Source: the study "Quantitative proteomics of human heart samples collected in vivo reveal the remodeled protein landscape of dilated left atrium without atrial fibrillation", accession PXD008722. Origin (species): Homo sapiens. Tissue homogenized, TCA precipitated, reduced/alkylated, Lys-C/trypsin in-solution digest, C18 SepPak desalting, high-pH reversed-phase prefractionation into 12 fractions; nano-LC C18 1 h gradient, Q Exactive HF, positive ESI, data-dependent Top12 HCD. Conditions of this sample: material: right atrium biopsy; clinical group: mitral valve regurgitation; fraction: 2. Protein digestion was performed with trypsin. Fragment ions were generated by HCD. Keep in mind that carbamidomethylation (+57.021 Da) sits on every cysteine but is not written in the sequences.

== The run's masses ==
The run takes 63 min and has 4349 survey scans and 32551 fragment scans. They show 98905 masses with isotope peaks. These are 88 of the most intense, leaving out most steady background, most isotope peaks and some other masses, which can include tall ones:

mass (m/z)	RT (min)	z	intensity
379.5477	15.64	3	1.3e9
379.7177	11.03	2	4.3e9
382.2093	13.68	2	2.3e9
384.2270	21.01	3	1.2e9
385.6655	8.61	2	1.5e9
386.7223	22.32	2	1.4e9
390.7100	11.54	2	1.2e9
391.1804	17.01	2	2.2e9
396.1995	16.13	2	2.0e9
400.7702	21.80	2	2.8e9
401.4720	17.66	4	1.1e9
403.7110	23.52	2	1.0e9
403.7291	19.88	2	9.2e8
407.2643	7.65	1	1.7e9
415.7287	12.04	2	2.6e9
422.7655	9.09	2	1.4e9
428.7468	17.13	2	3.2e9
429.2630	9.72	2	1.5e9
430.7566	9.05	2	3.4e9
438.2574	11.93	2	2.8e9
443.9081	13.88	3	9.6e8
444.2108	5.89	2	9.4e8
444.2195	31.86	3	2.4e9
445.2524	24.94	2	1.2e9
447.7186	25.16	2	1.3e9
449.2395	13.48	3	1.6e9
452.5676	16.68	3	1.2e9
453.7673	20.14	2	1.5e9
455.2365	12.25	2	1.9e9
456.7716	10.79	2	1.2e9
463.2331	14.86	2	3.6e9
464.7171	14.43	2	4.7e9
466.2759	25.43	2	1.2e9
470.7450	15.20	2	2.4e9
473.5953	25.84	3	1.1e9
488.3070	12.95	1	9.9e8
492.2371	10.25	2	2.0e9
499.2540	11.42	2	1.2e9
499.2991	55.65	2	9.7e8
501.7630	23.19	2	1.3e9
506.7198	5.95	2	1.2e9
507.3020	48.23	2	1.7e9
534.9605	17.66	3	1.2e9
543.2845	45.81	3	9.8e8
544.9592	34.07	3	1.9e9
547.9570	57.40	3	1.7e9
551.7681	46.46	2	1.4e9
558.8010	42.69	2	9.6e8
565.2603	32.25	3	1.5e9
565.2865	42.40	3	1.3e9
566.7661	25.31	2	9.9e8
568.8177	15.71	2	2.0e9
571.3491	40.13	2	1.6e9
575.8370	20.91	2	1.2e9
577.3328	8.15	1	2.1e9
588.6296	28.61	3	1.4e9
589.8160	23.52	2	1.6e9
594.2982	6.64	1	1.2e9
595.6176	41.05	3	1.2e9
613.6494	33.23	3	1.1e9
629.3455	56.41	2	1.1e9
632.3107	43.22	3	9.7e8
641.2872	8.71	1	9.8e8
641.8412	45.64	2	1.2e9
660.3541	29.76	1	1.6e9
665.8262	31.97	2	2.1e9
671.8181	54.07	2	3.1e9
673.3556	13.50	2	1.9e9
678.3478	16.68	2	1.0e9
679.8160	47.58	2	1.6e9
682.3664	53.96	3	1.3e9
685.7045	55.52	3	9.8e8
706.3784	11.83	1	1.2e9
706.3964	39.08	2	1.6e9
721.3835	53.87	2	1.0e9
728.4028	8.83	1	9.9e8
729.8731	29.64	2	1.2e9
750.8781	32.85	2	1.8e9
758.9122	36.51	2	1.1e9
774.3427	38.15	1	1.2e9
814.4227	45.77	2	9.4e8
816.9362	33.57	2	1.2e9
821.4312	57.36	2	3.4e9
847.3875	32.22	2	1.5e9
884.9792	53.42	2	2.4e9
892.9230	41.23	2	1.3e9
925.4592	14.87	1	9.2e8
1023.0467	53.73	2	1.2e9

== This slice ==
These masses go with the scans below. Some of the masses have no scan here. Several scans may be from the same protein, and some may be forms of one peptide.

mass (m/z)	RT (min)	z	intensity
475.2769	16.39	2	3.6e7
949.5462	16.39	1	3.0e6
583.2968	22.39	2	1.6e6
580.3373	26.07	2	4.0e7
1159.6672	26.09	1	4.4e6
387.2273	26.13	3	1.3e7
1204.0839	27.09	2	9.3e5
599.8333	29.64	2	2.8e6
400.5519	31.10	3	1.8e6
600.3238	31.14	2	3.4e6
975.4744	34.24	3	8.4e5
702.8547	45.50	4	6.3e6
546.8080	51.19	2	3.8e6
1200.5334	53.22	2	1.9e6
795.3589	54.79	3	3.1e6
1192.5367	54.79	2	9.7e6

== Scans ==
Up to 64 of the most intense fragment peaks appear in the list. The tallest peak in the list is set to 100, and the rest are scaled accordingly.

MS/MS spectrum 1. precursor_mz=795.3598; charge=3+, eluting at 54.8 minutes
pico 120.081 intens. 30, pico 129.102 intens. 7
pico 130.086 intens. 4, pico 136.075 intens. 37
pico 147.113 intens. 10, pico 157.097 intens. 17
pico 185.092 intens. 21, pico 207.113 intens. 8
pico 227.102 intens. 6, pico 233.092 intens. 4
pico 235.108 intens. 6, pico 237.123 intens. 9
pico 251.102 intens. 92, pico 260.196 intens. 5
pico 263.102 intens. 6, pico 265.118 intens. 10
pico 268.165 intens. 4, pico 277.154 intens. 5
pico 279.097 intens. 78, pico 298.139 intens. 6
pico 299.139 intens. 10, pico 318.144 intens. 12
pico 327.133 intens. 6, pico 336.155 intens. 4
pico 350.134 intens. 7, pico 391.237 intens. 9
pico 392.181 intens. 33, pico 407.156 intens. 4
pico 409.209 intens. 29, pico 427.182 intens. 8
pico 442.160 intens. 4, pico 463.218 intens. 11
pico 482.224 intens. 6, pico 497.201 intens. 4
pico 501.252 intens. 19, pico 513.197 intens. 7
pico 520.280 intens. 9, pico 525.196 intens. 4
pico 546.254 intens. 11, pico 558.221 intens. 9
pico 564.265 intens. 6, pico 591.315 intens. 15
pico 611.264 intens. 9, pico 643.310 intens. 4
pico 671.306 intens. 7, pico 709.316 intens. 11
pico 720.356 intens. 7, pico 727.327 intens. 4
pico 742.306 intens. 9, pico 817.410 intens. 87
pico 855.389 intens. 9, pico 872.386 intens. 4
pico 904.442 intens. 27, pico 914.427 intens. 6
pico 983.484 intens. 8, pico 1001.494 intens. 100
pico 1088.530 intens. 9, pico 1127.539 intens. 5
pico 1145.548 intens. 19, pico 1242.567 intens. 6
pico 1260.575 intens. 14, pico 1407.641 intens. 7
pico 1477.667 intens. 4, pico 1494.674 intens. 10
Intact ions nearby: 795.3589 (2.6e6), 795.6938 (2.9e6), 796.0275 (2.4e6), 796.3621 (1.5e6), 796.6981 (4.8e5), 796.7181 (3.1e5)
Match: DYLATYYSFDGSPSPEAEMLK
Confidence: 0.99
Fragment ions:
- 120.081: F immonium
- 129.102: y1-H2O
- 130.086: y1-NH3
- 136.075: Y immonium
- 147.113: y1
- 157.097: internal-SP-CO
- 185.092: internal-SP
- 207.113: internal-SF-CO
- 227.102: internal-PE
- 235.108: internal-SF
- 237.123: internal-TY-CO
- 251.102: a2
- 260.196: y2
- 263.102: internal-FD
- 265.118: internal-TY
- 277.154: internal-YL
- 279.097: b2
- 298.139: internal-PEA
- 299.139: internal-YY-CO
- 318.144: internal-ATY-H2O
- 327.133: internal-YY
- 336.155: internal-ATY
- 350.134: internal-SFD
- 391.237: y3
- 392.181: b3
- 407.156: internal-SFDG
- 409.209: y7++
- 427.182: internal-PEAE
- 463.218: b4
- 482.224: internal-PSPEA
- 501.252: y9++
- 513.197: internal-YSFD
- 520.280: y4
- 546.254: b5-H2O
- 558.221: internal-PEAEM
- 564.265: b5
- 591.315: y5
- 611.264: internal-PSPEAE
- 671.306: internal-PEAEML
- 709.316: b6-H2O
- 720.356: y6
- 727.327: b6
- 817.410: y7
- 872.386: b7-H2O
- 904.442: y8
- 983.484: y9-H2O
- 1001.494: y9
- 1088.530: y10
- 1127.539: y11-H2O
- 1145.548: y11
- 1242.567: y12-H2O
- 1260.575: y12
- 1407.641: y13
- 1494.674: y14

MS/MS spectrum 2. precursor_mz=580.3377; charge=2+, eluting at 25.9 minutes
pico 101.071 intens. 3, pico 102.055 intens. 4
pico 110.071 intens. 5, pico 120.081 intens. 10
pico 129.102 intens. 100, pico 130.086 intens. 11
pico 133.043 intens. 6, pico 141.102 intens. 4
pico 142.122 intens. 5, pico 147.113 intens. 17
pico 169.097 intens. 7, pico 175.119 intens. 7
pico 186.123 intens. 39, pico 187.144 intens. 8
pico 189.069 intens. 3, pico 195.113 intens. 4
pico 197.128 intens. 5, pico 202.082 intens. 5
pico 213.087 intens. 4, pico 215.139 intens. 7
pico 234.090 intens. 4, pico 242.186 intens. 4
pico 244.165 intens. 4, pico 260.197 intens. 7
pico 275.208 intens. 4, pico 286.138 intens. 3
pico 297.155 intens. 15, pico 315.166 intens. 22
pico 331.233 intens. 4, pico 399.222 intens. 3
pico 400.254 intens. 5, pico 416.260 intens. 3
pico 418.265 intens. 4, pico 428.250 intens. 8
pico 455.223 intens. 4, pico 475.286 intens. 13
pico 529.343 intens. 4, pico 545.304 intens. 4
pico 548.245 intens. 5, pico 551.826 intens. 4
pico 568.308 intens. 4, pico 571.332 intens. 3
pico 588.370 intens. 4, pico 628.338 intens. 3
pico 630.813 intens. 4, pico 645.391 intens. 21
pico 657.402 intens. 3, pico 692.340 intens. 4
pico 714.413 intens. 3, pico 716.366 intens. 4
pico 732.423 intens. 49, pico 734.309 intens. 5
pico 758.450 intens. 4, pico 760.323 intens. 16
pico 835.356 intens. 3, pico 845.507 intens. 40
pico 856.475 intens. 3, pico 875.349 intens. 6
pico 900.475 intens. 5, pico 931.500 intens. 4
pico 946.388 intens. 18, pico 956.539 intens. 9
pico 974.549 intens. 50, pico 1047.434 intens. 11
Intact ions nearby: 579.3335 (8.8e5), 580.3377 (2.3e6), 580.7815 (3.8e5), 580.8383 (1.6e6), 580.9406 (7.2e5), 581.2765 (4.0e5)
Match: GKELSGLGSALK
Confidence: 0.99
Fragment ions:
- 102.055: E immonium
- 129.102: y1-H2O
- 130.086: y1-NH3
- 147.113: y1
- 169.097: b2-NH3
- 186.123: b2
- 242.186: y2-H2O
- 260.197: y2
- 297.155: b3-H2O
- 315.166: b3
- 331.233: y3
- 400.254: y4-H2O
- 418.265: y4
- 428.250: b4
- 475.286: y5
- 551.826: y11++
- 571.332: parent-H2O++
- 588.370: y6
- 645.391: y7
- 714.413: y8-H2O
- 732.423: y8
- 845.507: y9
- 900.475: b10
- 956.539: y10-H2O
- 974.549: y10

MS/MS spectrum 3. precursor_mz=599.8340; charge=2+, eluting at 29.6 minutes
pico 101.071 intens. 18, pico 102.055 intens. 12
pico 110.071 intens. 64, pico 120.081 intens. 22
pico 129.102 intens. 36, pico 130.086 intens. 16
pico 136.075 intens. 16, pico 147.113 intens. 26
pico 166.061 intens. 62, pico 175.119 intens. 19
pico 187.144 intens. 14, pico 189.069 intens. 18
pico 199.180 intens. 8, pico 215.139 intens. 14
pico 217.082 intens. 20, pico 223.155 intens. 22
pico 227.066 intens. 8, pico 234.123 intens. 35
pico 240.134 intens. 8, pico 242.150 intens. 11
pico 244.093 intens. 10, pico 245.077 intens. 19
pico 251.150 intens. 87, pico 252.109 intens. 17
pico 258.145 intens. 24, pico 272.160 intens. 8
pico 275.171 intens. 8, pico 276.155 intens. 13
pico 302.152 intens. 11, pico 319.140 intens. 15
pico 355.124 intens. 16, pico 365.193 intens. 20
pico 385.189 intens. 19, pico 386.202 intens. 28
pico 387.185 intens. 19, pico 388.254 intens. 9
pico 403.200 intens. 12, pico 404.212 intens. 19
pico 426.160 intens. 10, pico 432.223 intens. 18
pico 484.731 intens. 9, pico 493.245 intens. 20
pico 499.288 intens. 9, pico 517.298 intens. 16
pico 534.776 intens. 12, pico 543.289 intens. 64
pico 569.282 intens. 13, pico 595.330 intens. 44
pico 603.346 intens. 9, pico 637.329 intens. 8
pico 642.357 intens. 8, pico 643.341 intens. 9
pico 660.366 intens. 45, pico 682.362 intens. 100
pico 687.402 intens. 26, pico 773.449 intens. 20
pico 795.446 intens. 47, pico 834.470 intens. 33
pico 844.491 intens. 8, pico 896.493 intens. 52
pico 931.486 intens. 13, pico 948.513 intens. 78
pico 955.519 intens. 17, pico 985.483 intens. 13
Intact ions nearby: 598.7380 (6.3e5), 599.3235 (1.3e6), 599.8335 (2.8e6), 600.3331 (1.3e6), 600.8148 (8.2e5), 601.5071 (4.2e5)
Match: IHNFGLIQEK
Confidence: 0.99
Fragment ions:
- 101.071: Q immonium
- 102.055: E immonium
- 110.071: H immonium
- 120.081: F immonium
- 129.102: y1-H2O
- 130.086: y1-NH3
- 147.113: y1
- 223.155: a2
- 242.150: internal-IQ
- 251.150: b2
- 252.109: internal-HN
- 258.145: y2-H2O
- 276.155: y2
- 319.140: internal-NFG
- 365.193: b3
- 386.202: y3-H2O
- 387.185: y3-NH3
- 404.212: y3
- 432.223: internal-NFGL
- 499.288: y4-H2O
- 517.298: y4
- 534.776: y9-NH3++
- 543.289: y9++
- 569.282: b5
- 682.362: b6
- 687.402: y6
- 795.446: b7
- 834.470: y7
- 931.486: y8-NH3
- 948.513: y8

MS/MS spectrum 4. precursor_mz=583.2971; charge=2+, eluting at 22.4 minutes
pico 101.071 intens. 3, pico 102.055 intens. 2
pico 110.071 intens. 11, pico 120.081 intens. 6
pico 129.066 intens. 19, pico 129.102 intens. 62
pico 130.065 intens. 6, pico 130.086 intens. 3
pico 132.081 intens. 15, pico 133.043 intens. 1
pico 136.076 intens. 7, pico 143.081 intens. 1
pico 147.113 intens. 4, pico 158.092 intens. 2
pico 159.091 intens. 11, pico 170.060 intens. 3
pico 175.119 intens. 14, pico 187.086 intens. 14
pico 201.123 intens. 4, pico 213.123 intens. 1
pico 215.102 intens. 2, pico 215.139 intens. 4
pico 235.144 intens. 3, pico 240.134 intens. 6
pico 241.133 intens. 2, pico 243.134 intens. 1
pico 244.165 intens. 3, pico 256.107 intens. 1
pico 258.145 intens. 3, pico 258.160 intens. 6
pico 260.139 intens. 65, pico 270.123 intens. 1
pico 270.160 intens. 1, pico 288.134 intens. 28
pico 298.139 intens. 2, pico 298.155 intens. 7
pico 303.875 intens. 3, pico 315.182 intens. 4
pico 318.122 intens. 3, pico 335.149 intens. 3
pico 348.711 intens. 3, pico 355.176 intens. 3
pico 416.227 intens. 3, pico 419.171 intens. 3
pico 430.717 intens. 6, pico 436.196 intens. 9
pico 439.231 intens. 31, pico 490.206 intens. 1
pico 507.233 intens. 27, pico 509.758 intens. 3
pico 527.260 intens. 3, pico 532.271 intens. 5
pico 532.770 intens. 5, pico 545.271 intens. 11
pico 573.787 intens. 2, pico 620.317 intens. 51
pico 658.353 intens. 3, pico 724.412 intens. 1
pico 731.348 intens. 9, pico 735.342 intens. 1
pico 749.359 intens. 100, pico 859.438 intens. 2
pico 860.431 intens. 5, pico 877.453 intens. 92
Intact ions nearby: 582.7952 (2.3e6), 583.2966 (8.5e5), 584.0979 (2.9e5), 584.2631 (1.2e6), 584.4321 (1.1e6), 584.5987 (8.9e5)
Match: TWKELATCR as its M+1 isotope
Confidence: 0.99
Fragment ions:
- 102.055: E immonium
- 133.043: C(cam) immonium
- 158.092: y1-NH3
- 159.091: W immonium
- 175.119: y1
- 215.139: internal-EL-CO
- 240.134: internal-KE-H2O
- 243.134: internal-EL
- 258.145: internal-KE
- 260.139: a2
- 270.123: b2-H2O
- 288.134: b2
- 315.182: internal-WK
- 318.122: y2-NH3
- 335.149: y2
- 416.227: b3
- 419.171: y3-NH3
- 430.717: y7-NH3++
- 436.196: y3
- 439.231: y7++
- 490.206: y4-NH3
- 507.233: y4
- 527.260: b4-H2O
- 532.271: y8++
- 532.770: y8++ isotope
- 545.271: b4
- 573.787: parent-H2O++
- 620.317: y5
- 658.353: b5
- 731.348: y6-H2O
- 749.359: y6
- 859.438: y7-H2O
- 860.431: y7-NH3
- 877.453: y7

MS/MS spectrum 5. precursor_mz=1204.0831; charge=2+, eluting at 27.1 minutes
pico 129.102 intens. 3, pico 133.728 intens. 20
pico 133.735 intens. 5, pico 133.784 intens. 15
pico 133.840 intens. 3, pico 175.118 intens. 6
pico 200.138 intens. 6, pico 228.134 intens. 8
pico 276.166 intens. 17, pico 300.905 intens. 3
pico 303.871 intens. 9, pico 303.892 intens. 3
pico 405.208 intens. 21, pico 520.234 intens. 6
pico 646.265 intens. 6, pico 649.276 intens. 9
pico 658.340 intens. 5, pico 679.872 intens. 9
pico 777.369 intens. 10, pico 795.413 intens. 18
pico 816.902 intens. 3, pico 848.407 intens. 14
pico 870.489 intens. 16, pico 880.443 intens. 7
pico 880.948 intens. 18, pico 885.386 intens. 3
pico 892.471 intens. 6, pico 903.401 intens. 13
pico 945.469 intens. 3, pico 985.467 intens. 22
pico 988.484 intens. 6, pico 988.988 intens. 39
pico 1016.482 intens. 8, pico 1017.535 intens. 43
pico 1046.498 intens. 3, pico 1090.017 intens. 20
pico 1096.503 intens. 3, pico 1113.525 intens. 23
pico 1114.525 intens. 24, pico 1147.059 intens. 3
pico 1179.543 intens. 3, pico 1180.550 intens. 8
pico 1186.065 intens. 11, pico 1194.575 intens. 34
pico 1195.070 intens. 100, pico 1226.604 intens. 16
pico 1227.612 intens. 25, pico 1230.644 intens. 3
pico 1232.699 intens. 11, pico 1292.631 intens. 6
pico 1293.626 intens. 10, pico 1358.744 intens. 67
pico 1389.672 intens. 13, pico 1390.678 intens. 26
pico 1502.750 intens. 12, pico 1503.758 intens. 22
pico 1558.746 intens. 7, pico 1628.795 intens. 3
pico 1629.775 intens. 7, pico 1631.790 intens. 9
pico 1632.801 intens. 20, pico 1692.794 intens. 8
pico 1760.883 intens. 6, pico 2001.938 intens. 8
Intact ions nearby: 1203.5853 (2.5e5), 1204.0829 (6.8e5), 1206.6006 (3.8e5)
Match: NLSDSEKELYIQHAKEDETR as its M+2 isotope
Confidence: 0.99
Fragment ions:
- 175.118: y1
- 200.138: a2
- 228.134: b2
- 276.166: y2
- 405.208: y3
- 520.234: y4
- 646.265: b6
- 649.276: y5
- 777.369: y6
- 848.407: y7
- 880.443: y14++
- 880.948: y14++ isotope
- 885.386: b8-H2O
- 903.401: b8
- 985.467: y8
- 988.484: y16++
- 988.988: y16++ isotope
- 1016.482: b9
- 1096.503: y9-NH3
- 1113.525: y9
- 1114.525: y9 isotope
- 1179.543: b10
- 1180.550: b10 isotope
- 1194.575: parent-NH3++
- 1195.070: parent-NH3++ isotope
- 1226.604: y10
- 1227.612: y10 isotope
- 1292.631: b11
- 1293.626: b11 isotope
- 1389.672: y11
- 1390.678: y11 isotope
- 1502.750: y12
- 1503.758: y12 isotope
- 1628.795: b14
- 1631.790: y13
- 1632.801: y13 isotope

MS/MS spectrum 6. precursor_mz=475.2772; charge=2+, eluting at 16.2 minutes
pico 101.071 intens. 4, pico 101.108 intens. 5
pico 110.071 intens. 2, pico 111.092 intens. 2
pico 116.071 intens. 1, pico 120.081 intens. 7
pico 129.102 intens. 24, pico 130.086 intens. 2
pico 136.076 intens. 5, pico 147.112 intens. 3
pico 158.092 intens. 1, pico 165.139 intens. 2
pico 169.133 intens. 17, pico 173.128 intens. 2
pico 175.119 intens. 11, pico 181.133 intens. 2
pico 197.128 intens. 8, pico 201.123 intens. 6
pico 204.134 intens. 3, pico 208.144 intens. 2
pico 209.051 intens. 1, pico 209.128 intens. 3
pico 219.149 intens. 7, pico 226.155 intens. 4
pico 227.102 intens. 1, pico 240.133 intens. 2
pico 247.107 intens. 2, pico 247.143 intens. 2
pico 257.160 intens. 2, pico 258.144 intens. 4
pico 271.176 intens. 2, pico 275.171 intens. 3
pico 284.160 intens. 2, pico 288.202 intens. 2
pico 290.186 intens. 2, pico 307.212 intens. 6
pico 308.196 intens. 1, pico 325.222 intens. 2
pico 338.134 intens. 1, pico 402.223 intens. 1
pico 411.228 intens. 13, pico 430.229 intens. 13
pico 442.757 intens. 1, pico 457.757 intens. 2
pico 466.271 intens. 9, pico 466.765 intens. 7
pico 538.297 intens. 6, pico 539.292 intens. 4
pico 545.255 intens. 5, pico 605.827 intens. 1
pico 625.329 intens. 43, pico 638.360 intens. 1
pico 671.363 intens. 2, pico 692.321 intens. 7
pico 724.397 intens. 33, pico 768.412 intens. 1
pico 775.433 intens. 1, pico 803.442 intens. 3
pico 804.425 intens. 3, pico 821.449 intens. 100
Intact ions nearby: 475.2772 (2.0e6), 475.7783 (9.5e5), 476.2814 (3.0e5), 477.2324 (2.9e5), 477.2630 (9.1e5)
Match: KPVSSYLR
Confidence: 0.99
Fragment ions:
- 101.108: a1
- 136.076: Y immonium
- 158.092: y1-NH3
- 169.133: internal-PV-CO
- 175.119: y1
- 197.128: internal-PV
- 208.144: b2-H2O
- 209.128: b2-NH3
- 226.155: b2
- 271.176: y2-NH3
- 284.160: internal-PVS
- 288.202: y2
- 307.212: b3-H2O
- 308.196: b3-NH3
- 325.222: b3
- 338.134: internal-SSY
- 402.223: y7-H2O++
- 411.228: y7++
- 466.271: parent-H2O++
- 466.765: parent-NH3++
- 538.297: y4
- 625.329: y5
- 724.397: y6
- 775.433: b7
- 803.442: y7-H2O
- 804.425: y7-NH3
- 821.449: y7

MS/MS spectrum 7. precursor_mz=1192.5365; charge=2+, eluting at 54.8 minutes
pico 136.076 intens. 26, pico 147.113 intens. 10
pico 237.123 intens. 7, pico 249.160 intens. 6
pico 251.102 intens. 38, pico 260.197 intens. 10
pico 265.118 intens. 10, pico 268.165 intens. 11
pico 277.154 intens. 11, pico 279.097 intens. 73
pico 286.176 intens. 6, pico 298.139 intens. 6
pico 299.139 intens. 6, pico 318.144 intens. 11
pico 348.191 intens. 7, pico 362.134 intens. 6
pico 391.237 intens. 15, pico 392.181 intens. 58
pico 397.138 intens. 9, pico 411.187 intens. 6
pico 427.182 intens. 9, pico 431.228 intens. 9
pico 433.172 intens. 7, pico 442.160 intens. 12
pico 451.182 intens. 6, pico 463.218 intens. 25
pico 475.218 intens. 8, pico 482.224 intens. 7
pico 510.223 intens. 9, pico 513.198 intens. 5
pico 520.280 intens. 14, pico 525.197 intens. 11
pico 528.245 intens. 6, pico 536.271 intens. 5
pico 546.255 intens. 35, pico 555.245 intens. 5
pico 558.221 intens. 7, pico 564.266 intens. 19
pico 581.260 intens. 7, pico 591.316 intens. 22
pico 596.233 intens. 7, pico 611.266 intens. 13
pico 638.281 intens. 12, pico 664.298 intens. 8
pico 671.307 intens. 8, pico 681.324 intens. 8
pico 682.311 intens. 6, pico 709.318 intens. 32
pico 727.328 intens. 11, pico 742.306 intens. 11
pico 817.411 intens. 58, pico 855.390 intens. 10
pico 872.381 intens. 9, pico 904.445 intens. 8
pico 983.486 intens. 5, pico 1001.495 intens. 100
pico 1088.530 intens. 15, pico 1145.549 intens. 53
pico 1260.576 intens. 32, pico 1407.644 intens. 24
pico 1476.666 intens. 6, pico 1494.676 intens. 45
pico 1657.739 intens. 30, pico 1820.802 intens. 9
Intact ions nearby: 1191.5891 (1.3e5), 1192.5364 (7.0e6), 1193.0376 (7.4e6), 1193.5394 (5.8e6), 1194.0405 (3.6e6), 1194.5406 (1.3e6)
The same neutral mass as scan 1, in a different charge state and at about the same time. The peaks in common include that scan's y7, y8, y9, y10, y11, y12, y13 and y14.
Match: DYLATYYSFDGSPSPEAEMLK
Confidence: 0.99
Fragment ions:
- 136.076: Y immonium
- 147.113: y1
- 237.123: internal-TY-CO
- 249.160: internal-YL-CO
- 251.102: a2
- 260.197: y2
- 265.118: internal-TY
- 268.165: internal-LAT-H2O
- 277.154: internal-YL
- 279.097: b2
- 286.176: internal-LAT
- 298.139: internal-PEA
- 348.191: internal-YLA
- 391.237: y3
- 392.181: b3
- 411.187: internal-PSPE
- 427.182: internal-PEAE
- 463.218: b4
- 482.224: internal-PSPEA
- 513.198: internal-YSFD
- 520.280: y4
- 536.271: a5
- 546.255: b5-H2O
- 558.221: internal-PEAEM
- 564.266: b5
- 591.316: y5
- 611.266: internal-PSPEAE
- 671.307: internal-PEAEML
- 709.318: b6-H2O
- 727.328: b6
- 817.411: y7
- 872.381: b7-H2O
- 904.445: y8
- 983.486: y9-H2O
- 1001.495: y9
- 1088.530: y10
- 1145.549: y11
- 1260.576: y12
- 1407.644: y13
- 1476.666: y14-H2O
- 1494.676: y14
- 1657.739: y15
- 1820.802: y16

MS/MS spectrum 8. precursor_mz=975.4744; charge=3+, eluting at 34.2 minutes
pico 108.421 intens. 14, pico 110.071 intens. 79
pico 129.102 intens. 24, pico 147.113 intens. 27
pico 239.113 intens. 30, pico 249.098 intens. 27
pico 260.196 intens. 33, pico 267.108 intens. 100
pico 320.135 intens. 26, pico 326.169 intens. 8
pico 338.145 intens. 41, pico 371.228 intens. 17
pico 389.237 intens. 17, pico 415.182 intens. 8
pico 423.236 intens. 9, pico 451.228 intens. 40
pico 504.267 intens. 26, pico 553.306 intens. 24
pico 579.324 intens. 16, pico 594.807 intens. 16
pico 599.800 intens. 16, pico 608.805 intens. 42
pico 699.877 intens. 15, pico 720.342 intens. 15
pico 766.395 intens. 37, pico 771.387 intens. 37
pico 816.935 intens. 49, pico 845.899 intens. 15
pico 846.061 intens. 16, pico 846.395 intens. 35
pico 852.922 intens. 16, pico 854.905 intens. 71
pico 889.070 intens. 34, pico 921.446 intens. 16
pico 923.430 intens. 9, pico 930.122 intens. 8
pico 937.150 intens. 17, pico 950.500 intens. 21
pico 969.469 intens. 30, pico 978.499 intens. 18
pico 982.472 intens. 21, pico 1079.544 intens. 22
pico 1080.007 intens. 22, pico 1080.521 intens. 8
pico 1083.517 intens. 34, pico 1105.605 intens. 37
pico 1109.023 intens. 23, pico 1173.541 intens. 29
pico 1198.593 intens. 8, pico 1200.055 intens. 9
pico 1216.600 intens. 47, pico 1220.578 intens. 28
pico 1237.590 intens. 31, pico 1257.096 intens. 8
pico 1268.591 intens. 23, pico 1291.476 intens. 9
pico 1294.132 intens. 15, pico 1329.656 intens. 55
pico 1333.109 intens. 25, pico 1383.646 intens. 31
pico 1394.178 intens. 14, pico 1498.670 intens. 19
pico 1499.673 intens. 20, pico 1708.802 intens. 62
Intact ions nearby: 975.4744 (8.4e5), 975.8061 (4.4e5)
Match: HEALKENGVTHPIDYHTTDYVDEIK
Confidence: 0.99
Fragment ions:
- 110.071: H immonium
- 129.102: y1-H2O
- 147.113: y1
- 239.113: a2
- 249.098: b2-H2O
- 260.196: y2
- 267.108: b2
- 320.135: b3-H2O
- 326.169: internal-PID
- 338.145: b3
- 371.228: y3-H2O
- 389.237: y3
- 423.236: a4
- 451.228: b4
- 504.267: y4
- 579.324: b5
- 599.800: b11-H2O++
- 608.805: b11++
- 766.395: y6
- 771.387: b14++
- 845.899: y14-H2O++
- 846.395: y14-NH3++
- 852.922: b15++
- 854.905: y14++
- 921.446: b16++
- 923.430: y15++
- 950.500: a9
- 969.469: parent-H2O+++
- 978.499: b9
- 982.472: y8
- 1079.544: b10
- 1080.007: b19++
- 1083.517: y9
- 1109.023: y19++
- 1173.541: y20++
- 1198.593: b11-H2O
- 1216.600: b11
- 1220.578: y10
- 1237.590: y21++
- 1268.591: b22++
- 1294.132: y22++
- 1329.656: y23++
- 1333.109: b23++
- 1383.646: y11
- 1394.178: y24++
- 1498.670: y12
- 1499.673: y12 isotope
- 1708.802: y14

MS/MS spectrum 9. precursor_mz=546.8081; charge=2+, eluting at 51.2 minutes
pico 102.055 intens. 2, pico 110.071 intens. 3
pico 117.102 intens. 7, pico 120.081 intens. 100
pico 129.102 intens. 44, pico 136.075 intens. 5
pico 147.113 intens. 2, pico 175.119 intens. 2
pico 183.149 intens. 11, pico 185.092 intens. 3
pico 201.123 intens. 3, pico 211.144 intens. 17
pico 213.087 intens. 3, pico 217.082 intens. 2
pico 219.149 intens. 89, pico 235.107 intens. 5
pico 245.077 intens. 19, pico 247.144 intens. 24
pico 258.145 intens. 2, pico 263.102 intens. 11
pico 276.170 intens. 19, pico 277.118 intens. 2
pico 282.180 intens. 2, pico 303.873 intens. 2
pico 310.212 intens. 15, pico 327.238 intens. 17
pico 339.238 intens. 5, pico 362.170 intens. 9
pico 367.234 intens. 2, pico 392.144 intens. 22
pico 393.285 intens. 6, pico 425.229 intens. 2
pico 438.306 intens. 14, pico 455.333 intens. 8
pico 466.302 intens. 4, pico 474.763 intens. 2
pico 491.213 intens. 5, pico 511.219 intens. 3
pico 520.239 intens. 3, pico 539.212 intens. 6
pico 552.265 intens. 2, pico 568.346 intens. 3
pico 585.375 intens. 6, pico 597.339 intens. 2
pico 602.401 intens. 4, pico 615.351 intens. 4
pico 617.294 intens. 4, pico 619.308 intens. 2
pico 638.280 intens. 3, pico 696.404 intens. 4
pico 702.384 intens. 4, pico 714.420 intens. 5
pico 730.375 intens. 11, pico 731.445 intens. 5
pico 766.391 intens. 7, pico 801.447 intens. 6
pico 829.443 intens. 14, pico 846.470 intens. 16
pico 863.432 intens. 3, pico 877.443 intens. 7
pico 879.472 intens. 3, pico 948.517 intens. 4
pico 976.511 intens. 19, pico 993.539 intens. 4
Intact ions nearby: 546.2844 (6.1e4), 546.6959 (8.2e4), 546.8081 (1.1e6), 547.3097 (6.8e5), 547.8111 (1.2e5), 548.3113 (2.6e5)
Match: VFDMIRRR
Confidence: 0.60
Fragment ions:
- 120.081: F immonium
- 175.119: y1
- 219.149: a2
- 235.107: internal-FD-CO
- 247.144: b2
- 263.102: internal-FD
- 362.170: b3
- 714.420: y5-NH3
- 731.445: y5
- 829.443: y6-NH3
- 846.470: y6
- 976.511: y7-NH3
- 993.539: y7

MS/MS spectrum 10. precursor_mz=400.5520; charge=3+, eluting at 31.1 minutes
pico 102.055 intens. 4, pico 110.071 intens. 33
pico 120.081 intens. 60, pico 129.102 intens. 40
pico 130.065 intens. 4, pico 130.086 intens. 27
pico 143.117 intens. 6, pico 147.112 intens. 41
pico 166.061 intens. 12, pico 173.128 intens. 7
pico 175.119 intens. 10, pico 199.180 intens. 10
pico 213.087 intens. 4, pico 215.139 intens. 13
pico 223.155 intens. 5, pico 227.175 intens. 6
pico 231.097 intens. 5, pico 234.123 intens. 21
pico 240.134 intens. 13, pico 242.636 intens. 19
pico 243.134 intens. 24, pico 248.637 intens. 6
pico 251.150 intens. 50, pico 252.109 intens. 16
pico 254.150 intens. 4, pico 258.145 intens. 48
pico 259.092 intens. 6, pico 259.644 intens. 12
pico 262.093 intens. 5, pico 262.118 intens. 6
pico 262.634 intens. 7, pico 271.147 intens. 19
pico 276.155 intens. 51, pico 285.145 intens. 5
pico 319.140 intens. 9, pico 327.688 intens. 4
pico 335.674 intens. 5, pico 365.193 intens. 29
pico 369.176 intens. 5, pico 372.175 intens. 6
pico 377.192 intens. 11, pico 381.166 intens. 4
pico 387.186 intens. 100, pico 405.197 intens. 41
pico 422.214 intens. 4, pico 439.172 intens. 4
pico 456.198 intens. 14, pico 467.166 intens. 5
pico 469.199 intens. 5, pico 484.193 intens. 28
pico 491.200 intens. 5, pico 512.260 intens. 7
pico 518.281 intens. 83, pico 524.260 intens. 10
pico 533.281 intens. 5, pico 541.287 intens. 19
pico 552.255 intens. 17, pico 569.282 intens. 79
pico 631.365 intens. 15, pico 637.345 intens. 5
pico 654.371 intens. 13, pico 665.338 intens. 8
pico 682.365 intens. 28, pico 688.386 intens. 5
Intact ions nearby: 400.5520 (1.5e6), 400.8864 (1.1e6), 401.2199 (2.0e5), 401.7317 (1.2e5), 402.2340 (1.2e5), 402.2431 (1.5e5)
Compared with scan 3, the neutral mass is about 0.98 Da heavier. Shared peaks include scan 3's b2, b3, b5, b6, y1 and y2. Moved by the same mass: scan 3's y3 to 405.197, y4 to 518.281, y6 to 688.386.
Match: IHNFGLIQ(+0.98)EK
Confidence: 0.99
Fragment ions:
- 102.055: E immonium
- 110.071: H immonium
- 120.081: F immonium
- 129.102: y1-H2O
- 130.086: y1-NH3
- 147.112: y1
- 199.180: internal-LI-CO
- 215.139: internal-IQ(+0.98)-CO
- 223.155: a2
- 227.175: internal-LI
- 231.097: internal-Q(+0.98)E-CO
- 234.123: internal-NF-CO
- 243.134: internal-IQ(+0.98)
- 251.150: b2
- 252.109: internal-HN
- 258.145: y2-H2O
- 259.092: internal-Q(+0.98)E
- 259.644: y4++
- 262.118: internal-NF
- 276.155: y2
- 285.145: b5++
- 319.140: internal-NFG
- 365.193: b3
- 372.175: internal-IQ(+0.98)E
- 387.186: y3-H2O
- 405.197: y3
- 456.198: internal-HNFG
- 512.260: b4
- 518.281: y4
- 541.287: a5
- 552.255: b5-NH3
- 569.282: b5
- 631.365: y5
- 654.371: a6
- 665.338: b6-NH3
- 682.365: b6
- 688.386: y6

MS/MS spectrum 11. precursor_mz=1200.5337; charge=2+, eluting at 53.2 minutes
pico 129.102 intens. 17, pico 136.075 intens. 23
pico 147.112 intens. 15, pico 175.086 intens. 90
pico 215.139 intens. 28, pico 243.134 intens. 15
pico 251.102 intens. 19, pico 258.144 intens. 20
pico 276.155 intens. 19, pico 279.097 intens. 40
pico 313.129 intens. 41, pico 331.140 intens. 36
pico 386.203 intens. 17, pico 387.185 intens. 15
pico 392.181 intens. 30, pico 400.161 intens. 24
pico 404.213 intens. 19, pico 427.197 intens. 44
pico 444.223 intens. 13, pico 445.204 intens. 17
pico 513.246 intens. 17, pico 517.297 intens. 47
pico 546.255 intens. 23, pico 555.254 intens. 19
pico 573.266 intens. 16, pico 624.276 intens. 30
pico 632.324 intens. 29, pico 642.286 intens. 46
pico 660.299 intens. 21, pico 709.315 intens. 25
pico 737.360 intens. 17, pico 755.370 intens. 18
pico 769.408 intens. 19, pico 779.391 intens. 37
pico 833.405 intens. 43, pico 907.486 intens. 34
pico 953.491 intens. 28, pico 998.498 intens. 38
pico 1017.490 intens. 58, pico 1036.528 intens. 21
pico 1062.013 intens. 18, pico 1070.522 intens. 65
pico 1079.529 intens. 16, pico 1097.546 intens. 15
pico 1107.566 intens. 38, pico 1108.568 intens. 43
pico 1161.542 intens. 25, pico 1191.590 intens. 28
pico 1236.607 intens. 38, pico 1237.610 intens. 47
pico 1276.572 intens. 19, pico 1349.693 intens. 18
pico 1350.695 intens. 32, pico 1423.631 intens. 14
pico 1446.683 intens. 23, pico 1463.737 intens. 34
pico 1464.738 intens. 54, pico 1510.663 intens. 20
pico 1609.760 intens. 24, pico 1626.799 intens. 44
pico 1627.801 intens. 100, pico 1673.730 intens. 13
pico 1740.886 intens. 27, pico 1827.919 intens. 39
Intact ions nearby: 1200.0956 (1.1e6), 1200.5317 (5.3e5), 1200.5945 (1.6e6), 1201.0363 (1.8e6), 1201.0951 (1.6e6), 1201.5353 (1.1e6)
Against scan 7, the neutral mass is about 15.99 Da heavier. The peaks in common include scan 7's b2, b3 and y1. Shifted by that mass: that scan's y7 to 833.405, y9 to 1017.490, y11 to 1161.542, y12 to 1276.572, y13 to 1423.631.
Match: DYLATYYSFDGSPSPEAEM(+15.99)LK
Confidence: 0.99
Fragment ions:
- 129.102: y1-H2O
- 136.075: Y immonium
- 147.112: y1
- 251.102: a2
- 279.097: b2
- 392.181: b3
- 445.204: b4-H2O
- 546.255: b5-H2O
- 709.315: b6-H2O
- 769.408: y7-CH4SO
- 833.405: y7
- 953.491: y9-CH4SO
- 1017.490: y9
- 1097.546: y11-CH4SO
- 1161.542: y11
- 1276.572: y12
- 1423.631: y13
- 1510.663: y14
- 1673.730: y15

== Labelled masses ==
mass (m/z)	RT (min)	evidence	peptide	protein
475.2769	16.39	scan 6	KPVSSYLR	TFAM
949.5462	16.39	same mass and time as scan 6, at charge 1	KPVSSYLR	TFAM
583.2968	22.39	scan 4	TWKELATCR as its M+1 isotope	MYLK
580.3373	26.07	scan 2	GKELSGLGSALK	ACADVL
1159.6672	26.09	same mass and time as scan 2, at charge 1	GKELSGLGSALK	ACADVL
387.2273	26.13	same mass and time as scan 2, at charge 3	GKELSGLGSALK	ACADVL
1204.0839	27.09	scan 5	NLSDSEKELYIQHAKEDETR as its M+2 isotope	TFAM
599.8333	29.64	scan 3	IHNFGLIQEK	ACADVL
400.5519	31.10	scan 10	IHNFGLIQ(+0.98)EK	ACADVL
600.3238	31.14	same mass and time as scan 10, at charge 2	IHNFGLIQ(+0.98)EK	ACADVL
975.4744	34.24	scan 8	HEALKENGVTHPIDYHTTDYVDEIK	VAT1
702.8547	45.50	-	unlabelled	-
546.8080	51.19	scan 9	VFDMIRRR (uncertain)	EIF4A3, if the peptide is right
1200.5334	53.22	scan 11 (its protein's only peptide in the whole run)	DYLATYYSFDGSPSPEAEM(+15.99)LK	INMT (rests on one peptide)
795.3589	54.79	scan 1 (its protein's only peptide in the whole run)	DYLATYYSFDGSPSPEAEMLK	INMT (rests on one peptide)
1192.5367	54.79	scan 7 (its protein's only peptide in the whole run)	DYLATYYSFDGSPSPEAEMLK	INMT (rests on one peptide)

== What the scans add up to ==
- Scans 2, 3 and 10: 2 peptides of Very long-chain specific acyl-CoA dehydrogenase, mitochondrial (ACADVL, P49748). These scans cover residues 373-382 and 481-492 of its 655 residues.
- Scans 5 and 6: 2 peptides of Transcription factor A, mitochondrial (TFAM, Q00059). These scans cover residues 52-59 and 191-210 of its 246 residues.